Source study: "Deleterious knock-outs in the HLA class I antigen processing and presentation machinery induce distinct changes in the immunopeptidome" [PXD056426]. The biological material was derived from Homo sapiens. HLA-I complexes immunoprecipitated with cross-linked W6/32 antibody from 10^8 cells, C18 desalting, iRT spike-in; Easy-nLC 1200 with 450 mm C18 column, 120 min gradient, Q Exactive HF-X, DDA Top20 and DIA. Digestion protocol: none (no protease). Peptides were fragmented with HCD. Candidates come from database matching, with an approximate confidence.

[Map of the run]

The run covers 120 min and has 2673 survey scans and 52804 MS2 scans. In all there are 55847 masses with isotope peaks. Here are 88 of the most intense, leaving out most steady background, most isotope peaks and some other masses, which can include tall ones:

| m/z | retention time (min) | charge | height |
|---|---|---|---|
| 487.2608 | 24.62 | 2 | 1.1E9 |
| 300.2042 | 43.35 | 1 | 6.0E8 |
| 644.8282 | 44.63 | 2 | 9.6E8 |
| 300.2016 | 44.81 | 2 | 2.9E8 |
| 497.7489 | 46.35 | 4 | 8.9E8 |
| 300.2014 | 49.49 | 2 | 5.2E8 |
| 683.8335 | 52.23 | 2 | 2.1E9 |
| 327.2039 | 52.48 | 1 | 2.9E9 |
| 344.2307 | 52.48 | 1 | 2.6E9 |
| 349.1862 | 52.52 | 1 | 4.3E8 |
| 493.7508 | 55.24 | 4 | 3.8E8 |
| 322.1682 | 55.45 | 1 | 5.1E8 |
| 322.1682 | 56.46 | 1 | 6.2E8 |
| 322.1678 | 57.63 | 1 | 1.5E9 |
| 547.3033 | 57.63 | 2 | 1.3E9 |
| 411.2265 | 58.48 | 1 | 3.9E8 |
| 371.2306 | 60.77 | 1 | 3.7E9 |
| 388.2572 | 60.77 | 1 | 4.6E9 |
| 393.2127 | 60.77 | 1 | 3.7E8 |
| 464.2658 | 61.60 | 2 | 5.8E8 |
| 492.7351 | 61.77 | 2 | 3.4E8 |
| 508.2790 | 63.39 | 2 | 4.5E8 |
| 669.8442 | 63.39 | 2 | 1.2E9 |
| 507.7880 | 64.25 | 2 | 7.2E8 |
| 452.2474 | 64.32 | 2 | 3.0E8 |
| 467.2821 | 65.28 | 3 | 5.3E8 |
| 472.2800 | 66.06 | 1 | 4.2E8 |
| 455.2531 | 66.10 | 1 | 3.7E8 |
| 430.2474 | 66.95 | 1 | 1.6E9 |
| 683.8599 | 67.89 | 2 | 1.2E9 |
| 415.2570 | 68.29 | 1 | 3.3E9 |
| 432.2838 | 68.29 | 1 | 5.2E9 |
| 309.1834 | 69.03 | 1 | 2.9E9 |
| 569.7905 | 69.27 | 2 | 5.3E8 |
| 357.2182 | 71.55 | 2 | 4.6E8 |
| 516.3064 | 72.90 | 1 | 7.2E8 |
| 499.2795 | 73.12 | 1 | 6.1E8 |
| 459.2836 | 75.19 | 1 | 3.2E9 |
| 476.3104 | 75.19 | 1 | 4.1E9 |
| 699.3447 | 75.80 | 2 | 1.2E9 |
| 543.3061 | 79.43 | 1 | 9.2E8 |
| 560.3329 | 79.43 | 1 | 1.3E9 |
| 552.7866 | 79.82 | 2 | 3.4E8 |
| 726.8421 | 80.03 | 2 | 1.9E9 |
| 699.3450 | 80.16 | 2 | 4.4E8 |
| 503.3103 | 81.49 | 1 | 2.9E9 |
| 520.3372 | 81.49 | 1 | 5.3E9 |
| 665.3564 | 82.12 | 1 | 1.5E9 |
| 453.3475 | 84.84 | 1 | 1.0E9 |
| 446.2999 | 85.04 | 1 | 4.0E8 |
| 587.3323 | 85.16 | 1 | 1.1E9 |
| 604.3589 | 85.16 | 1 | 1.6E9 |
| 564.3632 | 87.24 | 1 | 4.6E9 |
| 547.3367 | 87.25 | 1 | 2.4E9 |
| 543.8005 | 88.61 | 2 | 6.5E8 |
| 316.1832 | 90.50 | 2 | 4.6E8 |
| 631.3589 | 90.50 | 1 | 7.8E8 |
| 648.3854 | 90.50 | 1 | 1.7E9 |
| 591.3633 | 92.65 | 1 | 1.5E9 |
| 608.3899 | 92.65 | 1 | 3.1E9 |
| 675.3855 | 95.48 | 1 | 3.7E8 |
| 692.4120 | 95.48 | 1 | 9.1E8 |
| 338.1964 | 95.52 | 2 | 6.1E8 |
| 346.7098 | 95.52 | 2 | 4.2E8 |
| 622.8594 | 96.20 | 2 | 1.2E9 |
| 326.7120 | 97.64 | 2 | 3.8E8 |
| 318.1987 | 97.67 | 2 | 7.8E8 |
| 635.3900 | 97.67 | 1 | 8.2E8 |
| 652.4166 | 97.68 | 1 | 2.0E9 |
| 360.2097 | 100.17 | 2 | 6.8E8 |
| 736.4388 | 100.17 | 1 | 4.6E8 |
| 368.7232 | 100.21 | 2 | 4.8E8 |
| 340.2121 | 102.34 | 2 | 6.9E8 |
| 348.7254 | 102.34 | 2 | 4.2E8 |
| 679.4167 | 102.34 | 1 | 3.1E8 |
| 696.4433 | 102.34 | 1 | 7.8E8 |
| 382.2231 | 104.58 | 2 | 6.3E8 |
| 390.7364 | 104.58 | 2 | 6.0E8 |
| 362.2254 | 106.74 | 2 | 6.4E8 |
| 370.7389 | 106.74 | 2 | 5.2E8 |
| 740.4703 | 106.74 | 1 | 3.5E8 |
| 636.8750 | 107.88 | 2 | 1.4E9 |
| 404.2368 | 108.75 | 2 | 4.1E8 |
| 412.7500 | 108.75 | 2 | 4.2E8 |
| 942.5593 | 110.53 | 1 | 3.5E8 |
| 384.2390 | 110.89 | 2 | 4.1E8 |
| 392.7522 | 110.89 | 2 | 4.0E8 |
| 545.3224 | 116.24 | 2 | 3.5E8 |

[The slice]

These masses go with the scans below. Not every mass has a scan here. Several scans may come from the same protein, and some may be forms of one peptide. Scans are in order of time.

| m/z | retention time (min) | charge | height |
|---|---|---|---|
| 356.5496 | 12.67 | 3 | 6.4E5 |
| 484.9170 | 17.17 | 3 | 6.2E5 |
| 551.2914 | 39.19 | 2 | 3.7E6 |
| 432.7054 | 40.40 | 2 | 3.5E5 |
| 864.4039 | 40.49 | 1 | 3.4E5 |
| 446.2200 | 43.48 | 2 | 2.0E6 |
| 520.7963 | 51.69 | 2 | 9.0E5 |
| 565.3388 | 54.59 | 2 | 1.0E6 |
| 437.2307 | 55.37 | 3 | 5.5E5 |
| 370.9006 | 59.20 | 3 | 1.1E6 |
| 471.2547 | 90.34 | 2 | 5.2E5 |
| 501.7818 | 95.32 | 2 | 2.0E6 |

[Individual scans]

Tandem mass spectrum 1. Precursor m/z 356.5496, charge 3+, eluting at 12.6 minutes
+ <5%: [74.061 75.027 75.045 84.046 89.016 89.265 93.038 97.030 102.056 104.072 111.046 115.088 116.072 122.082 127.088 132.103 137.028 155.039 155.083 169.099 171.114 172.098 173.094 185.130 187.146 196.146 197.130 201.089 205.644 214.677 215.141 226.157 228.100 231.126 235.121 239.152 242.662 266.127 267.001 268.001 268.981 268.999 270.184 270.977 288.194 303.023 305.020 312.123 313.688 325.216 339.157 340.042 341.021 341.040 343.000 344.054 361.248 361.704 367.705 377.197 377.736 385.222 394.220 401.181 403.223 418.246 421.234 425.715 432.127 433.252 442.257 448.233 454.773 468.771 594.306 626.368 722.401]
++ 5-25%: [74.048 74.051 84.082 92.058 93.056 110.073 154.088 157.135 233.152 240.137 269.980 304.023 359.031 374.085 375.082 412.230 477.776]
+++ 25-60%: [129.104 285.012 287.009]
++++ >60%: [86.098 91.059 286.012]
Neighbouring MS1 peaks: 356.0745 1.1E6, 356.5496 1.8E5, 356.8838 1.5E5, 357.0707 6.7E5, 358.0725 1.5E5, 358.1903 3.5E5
Sequence: LAEKHQKTL (secure, 99%)
Source protein: Signal transducer and activator of transcription 5A (STAT5A, P42229) (or a close relative)
Explained peaks: 74.061 = imm T | 84.046 = imm E-18 | 84.082 = imm K-17 | 86.098 = imm L/I | 102.056 = imm E | 110.073 = imm H | 132.103 = y1 | 157.135 = a2 | 185.130 = b2 | 215.141 = y2-18 | 233.152 = y2 | 313.688 = y5^2 | 361.248 = y3 | 377.736 = y6^2 | 394.220 = internal KHQ | 418.246 = b7^2 | 433.252 = y7-18^2 | 468.771 = b8^2 | 477.776 = y8^2 | 626.368 = y5

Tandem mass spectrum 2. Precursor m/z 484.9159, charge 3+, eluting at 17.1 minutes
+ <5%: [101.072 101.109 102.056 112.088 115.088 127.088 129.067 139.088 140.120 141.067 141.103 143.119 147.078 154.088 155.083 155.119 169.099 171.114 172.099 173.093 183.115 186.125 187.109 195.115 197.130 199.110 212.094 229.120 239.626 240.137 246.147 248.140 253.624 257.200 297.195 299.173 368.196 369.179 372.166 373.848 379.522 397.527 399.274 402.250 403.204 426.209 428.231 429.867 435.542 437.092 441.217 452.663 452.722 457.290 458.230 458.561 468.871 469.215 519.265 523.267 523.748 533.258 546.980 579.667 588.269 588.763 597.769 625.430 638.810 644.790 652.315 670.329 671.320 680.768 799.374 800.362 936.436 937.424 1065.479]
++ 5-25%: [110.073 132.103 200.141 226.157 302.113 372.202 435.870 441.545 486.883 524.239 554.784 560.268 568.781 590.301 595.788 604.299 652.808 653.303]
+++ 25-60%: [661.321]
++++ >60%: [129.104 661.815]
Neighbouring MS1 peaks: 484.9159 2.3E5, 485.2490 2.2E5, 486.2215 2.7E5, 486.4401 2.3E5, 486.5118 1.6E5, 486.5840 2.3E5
Sequence: KEQHEQREAANL (secure, 99%)
Source protein: Golgi integral membrane protein 4 (GOLIM4, O00461)
Explained peaks: 101.072 = imm Q | 101.109 = a1 | 102.056 = imm E | 110.073 = imm H | 112.088 = imm R-17 | 132.103 = y1 | 229.120 = y2-17 | 240.137 = b2-18 | 246.147 = y2 | 253.624 = b4-17^2 | 299.173 = y3-18 | 368.196 = b3-18 | 369.179 = b3-17 | 428.231 = internal REAA | 523.267 = b4 | 533.258 = b8^2 | 560.268 = b9-17^2 | 568.781 = b9^2 | 595.788 = b10-17^2 | 604.299 = b10^2 | 652.315 = b5 | 652.808 = b11-17^2 | 653.303 = b11-17^2 13C | 661.321 = b11^2

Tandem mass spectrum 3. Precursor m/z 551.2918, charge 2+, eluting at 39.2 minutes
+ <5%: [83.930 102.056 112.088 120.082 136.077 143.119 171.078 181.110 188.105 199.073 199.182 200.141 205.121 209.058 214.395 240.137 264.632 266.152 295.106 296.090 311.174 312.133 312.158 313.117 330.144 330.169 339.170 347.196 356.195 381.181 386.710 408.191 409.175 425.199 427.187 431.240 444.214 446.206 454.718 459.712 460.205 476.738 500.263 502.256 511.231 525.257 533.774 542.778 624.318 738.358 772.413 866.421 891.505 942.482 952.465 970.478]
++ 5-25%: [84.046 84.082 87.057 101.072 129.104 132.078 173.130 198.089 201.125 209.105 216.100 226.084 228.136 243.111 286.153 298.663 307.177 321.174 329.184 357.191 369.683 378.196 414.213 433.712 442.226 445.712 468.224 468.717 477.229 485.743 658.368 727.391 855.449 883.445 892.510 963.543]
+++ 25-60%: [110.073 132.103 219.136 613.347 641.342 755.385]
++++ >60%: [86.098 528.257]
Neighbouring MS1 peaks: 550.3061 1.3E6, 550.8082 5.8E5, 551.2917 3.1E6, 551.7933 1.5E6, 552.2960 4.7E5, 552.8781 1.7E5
Sequence: REAGNINQSL (secure, 99%)
Source protein: Kinesin-like protein KIF11 (KIF11, P52732) (or a close relative)
Explained peaks: 84.046 = imm E-18 | 86.098 = imm L/I | 87.057 = imm N | 101.072 = imm Q | 102.056 = imm E | 112.088 = imm R-17 | 132.103 = y1 | 188.105 = internal QS-28 | 198.089 = internal QS-18 | 200.141 = internal NI-28 | 201.125 = y2-18 | 216.100 = internal QS | 219.136 = y2 | 228.136 = internal NI | 243.111 = internal NQ | 264.632 = b5^2 | 286.153 = b2 | 312.133 = internal NQS-18 | 321.174 = b6^2 | 329.184 = y3-18 | 330.144 = internal NQS | 330.169 = y3-17 | 347.196 = y3 | 356.195 = internal INQ | 357.191 = b3 | 369.683 = b7-17^2 | 378.196 = b7^2 | 414.213 = b4 | 433.712 = b8-17^2 | 442.226 = b8^2 | 444.214 = y4-17 | 476.738 = b9-18^2 | 477.229 = b9-17^2 | 485.743 = b9^2 | 500.263 = a5 | 511.231 = b5-17 | 528.257 = b5 | 542.778 = precursor-17^2 | 613.347 = a6 | 624.318 = b6-17 | 641.342 = b6 | 727.391 = a7 | 738.358 = b7-17 | 755.385 = b7 | 855.449 = a8 | 866.421 = b8-17 | 883.445 = b8 | 942.482 = a9 | 952.465 = b9-18 | 970.478 = b9

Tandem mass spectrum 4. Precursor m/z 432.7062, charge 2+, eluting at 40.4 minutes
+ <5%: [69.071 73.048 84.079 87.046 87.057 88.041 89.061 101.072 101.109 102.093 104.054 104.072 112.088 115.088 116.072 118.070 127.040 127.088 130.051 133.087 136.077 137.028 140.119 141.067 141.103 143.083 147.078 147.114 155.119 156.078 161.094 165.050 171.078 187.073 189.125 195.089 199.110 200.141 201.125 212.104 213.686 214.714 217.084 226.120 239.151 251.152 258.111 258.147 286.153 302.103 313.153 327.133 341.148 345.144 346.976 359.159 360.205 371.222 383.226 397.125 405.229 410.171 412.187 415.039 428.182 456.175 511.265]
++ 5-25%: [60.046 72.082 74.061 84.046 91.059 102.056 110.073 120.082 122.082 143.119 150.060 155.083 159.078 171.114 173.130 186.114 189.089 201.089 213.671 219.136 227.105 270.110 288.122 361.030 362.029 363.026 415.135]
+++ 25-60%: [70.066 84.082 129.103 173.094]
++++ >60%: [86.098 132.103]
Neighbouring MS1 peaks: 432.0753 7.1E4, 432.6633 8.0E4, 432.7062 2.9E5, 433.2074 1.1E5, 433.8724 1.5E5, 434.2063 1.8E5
Sequence: AEGTADTSL (secure, 99%)
Source protein: F-box only protein 46 (FBXO46, Q6PJ61)
Explained peaks: 60.046 = imm S | 74.061 = imm T | 84.046 = imm E-18 | 86.098 = imm L/I | 88.041 = imm D | 102.056 = imm E | 132.103 = y1 | 173.094 = a2 | 201.089 = b2 | 201.125 = y2-18 | 219.136 = y2 | 258.111 = b3 | 270.110 = internal EGT-18 | 288.122 = internal EGT | 341.148 = b4-18 | 345.144 = internal GTAD | 359.159 = b4 | 412.187 = b5-18

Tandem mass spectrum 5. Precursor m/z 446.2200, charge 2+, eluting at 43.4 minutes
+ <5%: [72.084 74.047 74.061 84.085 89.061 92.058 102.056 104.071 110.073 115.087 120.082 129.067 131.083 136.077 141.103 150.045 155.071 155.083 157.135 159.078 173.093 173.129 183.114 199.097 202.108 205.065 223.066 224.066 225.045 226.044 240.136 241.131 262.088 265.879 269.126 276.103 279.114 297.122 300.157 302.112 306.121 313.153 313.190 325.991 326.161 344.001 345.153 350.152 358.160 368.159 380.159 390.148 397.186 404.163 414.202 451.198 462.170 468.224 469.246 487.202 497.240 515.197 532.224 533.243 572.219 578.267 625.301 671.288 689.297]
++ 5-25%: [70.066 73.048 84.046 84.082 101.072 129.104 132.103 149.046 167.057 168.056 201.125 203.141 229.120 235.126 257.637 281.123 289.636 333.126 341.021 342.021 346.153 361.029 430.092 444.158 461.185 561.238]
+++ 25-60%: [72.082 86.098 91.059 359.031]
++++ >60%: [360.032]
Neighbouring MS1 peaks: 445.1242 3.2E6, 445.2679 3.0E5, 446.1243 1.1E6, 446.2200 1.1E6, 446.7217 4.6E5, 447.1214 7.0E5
Sequence: VEAGGM(ox)QAL (secure, 99%)
Source protein: Junction plakoglobin (JUP, P14923) (or a close relative)
Explained peaks: 72.082 = imm V | 84.046 = imm E-18 | 86.098 = imm L/I | 101.072 = imm Q | 102.056 = imm E | 132.103 = y1 | 201.125 = a2 | 203.141 = y2 | 229.120 = b2 | 262.088 = internal GGM(ox) | 300.157 = b3 | 313.190 = y3-18 | 333.126 = internal GM(ox)Q | 390.148 = internal GGM(ox)Q | 404.163 = internal GM(ox)QA | 414.202 = b5 | 497.240 = b6-64 | 533.243 = a6 | 561.238 = b6 | 625.301 = b7-64 | 671.288 = b7-18 | 689.297 = b7

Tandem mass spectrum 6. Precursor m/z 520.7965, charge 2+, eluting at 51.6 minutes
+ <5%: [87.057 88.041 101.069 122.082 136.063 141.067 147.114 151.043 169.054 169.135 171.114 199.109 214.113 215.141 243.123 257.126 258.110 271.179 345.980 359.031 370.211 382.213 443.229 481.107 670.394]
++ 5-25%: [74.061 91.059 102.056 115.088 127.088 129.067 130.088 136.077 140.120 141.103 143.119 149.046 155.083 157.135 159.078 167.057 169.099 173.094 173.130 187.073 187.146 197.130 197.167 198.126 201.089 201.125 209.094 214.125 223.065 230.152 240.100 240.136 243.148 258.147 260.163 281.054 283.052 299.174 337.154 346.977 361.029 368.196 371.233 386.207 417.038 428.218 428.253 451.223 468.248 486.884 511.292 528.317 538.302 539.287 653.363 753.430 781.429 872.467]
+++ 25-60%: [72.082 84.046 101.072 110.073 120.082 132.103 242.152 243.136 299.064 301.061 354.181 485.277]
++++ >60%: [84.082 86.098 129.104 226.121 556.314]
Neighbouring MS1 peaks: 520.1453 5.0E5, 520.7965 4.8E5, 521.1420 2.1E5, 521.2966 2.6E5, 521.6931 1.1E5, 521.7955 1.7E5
Sequence: KEQGIPQQL (secure, 99%)
Source protein: Protein stum homolog (STUM, Q69YW2)
Explained peaks: 84.046 = imm E-18 | 84.082 = imm K-17 | 86.098 = imm L/I | 101.072 = imm Q | 102.056 = imm E | 132.103 = y1 | 230.152 = a2 | 240.136 = b2-18 | 242.152 = y2-18 | 243.136 = y2-17 | 258.147 = b2 | 260.163 = y2 | 299.174 = internal QGI | 354.181 = internal PQQ | 368.196 = b3-18 | 370.211 = y3-18 | 382.213 = b7-18^2 | 386.207 = b3 | 428.218 = internal EQGI | 443.229 = b4 | 468.248 = y4-17 | 485.277 = y4 | 528.317 = a5 | 538.302 = b5-18 | 539.287 = b5-17 | 556.314 = b5 | 653.363 = b6 | 753.430 = a7 | 781.429 = b7

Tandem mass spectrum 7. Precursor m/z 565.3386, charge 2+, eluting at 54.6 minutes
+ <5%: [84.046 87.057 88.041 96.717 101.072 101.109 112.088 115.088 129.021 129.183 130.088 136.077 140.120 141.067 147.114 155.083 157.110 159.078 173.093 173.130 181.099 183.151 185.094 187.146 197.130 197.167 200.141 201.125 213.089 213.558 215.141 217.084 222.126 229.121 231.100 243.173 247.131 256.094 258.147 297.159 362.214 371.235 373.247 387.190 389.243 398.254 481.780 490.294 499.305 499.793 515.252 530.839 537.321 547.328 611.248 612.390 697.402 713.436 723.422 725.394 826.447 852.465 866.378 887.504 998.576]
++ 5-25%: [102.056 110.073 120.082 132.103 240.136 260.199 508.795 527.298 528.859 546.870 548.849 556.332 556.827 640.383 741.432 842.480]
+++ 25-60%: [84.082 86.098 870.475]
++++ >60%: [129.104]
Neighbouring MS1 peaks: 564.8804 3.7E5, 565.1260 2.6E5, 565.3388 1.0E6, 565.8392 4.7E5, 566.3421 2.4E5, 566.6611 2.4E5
Sequence: RLQELTEKL (secure, 99%)
Source protein: T-complex protein 11-like protein 2 (TCP11L2, Q8N4U5)
Explained peaks: 84.046 = imm E-18 | 84.082 = imm K-17 | 86.098 = imm L/I | 101.072 = imm Q | 101.109 = imm K | 102.056 = imm E | 112.088 = imm R-17 | 132.103 = y1 | 243.173 = y2-17 | 260.199 = y2 | 362.214 = b6-18^2 | 371.235 = y3-18 | 389.243 = y3 | 398.254 = b3 | 490.294 = y4 | 499.305 = a4 | 499.793 = b8^2 | 527.298 = b4 | 556.332 = precursor-18^2 | 556.827 = precursor-17^2 | 612.390 = a5 | 640.383 = b5 | 713.436 = a6 | 723.422 = b6-18 | 741.432 = b6 | 842.480 = a7 | 852.465 = b7-18 | 870.475 = b7 | 998.576 = b8

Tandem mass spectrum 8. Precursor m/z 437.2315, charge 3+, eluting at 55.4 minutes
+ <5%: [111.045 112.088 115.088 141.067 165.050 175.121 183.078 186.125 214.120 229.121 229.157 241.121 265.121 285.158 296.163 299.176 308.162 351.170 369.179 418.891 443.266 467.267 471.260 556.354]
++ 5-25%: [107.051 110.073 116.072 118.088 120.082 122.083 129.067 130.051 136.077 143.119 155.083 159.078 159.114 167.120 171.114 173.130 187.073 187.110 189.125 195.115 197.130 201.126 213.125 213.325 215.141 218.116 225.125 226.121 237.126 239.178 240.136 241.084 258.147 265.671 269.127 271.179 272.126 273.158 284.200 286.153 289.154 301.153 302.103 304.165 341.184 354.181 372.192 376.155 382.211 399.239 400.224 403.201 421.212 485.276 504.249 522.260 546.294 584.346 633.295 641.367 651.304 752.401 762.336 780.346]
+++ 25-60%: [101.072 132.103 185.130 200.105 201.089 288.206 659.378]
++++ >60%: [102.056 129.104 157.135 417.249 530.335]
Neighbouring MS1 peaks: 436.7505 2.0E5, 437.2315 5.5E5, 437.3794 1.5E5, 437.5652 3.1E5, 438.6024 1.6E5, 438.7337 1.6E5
Sequence: KEYTEEIERL (secure, 99%)
Source protein: Kinesin-like protein KIF11 (KIF11, P52732)
Explained peaks: 102.056 = imm E | 112.088 = imm R-17 | 132.103 = y1 | 136.077 = imm Y | 240.136 = b2-18 | 241.121 = b2-17 | 258.147 = b2 | 265.671 = y4^2 | 271.179 = y2-17 | 288.206 = y2 | 399.239 = y3-18 | 400.224 = y3-17 | 403.201 = b3-18 | 417.249 = y3 | 421.212 = b3 | 504.249 = b4-18 | 522.260 = b4 | 530.335 = y4 | 633.295 = b5-18 | 641.367 = y5-18 | 651.304 = b5 | 659.378 = y5 | 762.336 = b6-18 | 780.346 = b6

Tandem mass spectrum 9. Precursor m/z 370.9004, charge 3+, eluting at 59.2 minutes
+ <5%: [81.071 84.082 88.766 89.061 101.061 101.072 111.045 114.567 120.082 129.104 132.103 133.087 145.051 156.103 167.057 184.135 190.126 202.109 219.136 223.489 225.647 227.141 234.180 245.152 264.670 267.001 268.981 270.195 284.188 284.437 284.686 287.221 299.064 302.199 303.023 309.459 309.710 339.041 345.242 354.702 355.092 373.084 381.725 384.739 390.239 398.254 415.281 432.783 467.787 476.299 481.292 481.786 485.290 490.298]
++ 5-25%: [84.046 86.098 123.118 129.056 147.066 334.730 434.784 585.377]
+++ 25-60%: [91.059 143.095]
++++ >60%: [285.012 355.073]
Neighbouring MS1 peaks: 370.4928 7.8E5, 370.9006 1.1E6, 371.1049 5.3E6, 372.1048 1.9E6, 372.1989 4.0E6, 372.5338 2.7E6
Sequence: RLQQPRLSL (probable, 90%)
Source protein: SLAIN motif-containing protein 2 (SLAIN2, Q9P270)
Explained peaks: 84.046 = imm Q-17 | 86.098 = imm L/I | 101.072 = imm Q | 132.103 = y1 | 219.136 = y2 | 270.195 = b2 | 284.188 = y5-18^2 | 381.725 = b6-17^2 | 390.239 = b6^2 | 398.254 = b3 | 481.292 = b8-18^2 | 481.786 = b8-17^2 | 490.298 = b8^2 | 585.377 = y5

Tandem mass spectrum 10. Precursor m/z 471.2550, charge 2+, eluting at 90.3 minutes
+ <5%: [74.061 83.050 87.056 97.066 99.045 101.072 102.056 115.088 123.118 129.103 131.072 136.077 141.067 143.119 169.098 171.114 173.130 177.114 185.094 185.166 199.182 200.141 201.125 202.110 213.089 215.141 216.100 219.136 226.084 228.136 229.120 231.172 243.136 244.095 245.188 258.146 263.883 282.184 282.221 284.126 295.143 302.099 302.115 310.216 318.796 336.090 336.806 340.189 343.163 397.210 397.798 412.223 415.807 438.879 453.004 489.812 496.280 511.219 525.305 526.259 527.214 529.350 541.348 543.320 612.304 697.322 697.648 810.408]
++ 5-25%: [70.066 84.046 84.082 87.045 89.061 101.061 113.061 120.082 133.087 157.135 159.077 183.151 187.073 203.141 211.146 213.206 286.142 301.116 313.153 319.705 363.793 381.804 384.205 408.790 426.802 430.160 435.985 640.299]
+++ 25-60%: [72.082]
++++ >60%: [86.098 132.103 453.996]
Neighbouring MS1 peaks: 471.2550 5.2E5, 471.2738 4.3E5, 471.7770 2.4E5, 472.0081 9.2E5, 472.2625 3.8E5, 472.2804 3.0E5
Sequence: NEGEPLVAL (secure, 99%)
Source protein: Electron transfer flavoprotein-ubiquinone oxidoreductase, mitochondrial (ETFDH, Q16134)
Explained peaks: 70.066 = imm P | 72.082 = imm V | 84.046 = imm E-18 | 86.098 = imm L/I | 87.056 = a1 | 102.056 = imm E | 132.103 = y1 | 203.141 = y2 | 216.100 = a2 | 226.084 = b2-18 | 244.095 = b2 | 284.126 = internal GEP | 301.116 = b3 | 310.216 = internal PLV | 340.189 = internal EPL | 397.210 = internal GEPL | 430.160 = b4 | 527.214 = b5 | 612.304 = a6 | 640.299 = b6 | 810.408 = b8

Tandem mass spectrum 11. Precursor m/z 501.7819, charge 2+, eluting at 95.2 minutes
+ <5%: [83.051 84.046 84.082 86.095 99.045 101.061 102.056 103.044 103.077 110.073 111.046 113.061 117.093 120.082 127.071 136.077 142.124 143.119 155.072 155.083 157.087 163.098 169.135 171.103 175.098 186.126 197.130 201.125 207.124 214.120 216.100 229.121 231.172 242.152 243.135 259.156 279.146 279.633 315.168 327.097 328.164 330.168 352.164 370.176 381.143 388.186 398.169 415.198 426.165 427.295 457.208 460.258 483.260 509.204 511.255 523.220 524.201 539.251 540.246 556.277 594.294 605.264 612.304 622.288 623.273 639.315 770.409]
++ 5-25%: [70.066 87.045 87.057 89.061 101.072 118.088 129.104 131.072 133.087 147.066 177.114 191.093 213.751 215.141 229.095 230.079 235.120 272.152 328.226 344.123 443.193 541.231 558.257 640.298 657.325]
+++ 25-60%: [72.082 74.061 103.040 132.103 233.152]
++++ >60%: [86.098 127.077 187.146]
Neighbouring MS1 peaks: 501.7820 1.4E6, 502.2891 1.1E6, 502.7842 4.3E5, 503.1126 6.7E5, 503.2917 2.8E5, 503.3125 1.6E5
Sequence: TLDNNVLTL (secure, 99%)
Source protein: Phytanoyl-CoA dioxygenase, peroxisomal (PHYH, O14832)
Explained peaks: 72.082 = imm V | 74.061 = a1 | 86.095 = imm L/I | 87.057 = imm N | 132.103 = y1 | 187.146 = a2 | 197.130 = b2-18 | 215.141 = b2 | 233.152 = y2 | 328.164 = internal NNV | 328.226 = y3-18 | 330.168 = b3 | 344.123 = internal DNN | 427.295 = y4-18 | 443.193 = internal DNNV | 457.208 = internal LDNN | 540.246 = b5-18 | 541.231 = b5-17 | 558.257 = b5 | 639.315 = b6-18 | 640.298 = b6-17 | 657.325 = b6 | 770.409 = b7

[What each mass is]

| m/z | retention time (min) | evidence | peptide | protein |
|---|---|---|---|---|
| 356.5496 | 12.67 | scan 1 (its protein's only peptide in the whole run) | LAEKHQKTL | STAT5A (or a close relative) (rests on one peptide) |
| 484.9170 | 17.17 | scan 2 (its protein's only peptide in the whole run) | KEQHEQREAANL | GOLIM4 (rests on one peptide) |
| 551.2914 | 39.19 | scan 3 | REAGNINQSL | KIF11 (or a close relative) |
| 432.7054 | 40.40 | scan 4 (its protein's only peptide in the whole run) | AEGTADTSL | FBXO46 (rests on one peptide) |
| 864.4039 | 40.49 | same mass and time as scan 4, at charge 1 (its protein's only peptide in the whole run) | AEGTADTSL | FBXO46 (rests on one peptide) |
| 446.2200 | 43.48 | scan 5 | VEAGGM(ox)QAL | JUP (or a close relative) |
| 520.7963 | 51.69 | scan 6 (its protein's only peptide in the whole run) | KEQGIPQQL | STUM (rests on one peptide) |
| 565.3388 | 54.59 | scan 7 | RLQELTEKL | TCP11L2 |
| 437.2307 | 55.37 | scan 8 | KEYTEEIERL | KIF11 |
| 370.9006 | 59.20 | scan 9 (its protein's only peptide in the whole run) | RLQQPRLSL | SLAIN2 (rests on one peptide) |
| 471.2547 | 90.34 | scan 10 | NEGEPLVAL | ETFDH |
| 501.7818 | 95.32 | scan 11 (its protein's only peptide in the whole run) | TLDNNVLTL | PHYH (rests on one peptide) |

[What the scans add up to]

- Scans 3 and 8: 2 peptides of Kinesin-like protein KIF11 (KIF11, P52732). These scans cover residues 283-292 and 376-385 of its 1056 residues. 1 of the peptides could also come from a close relative.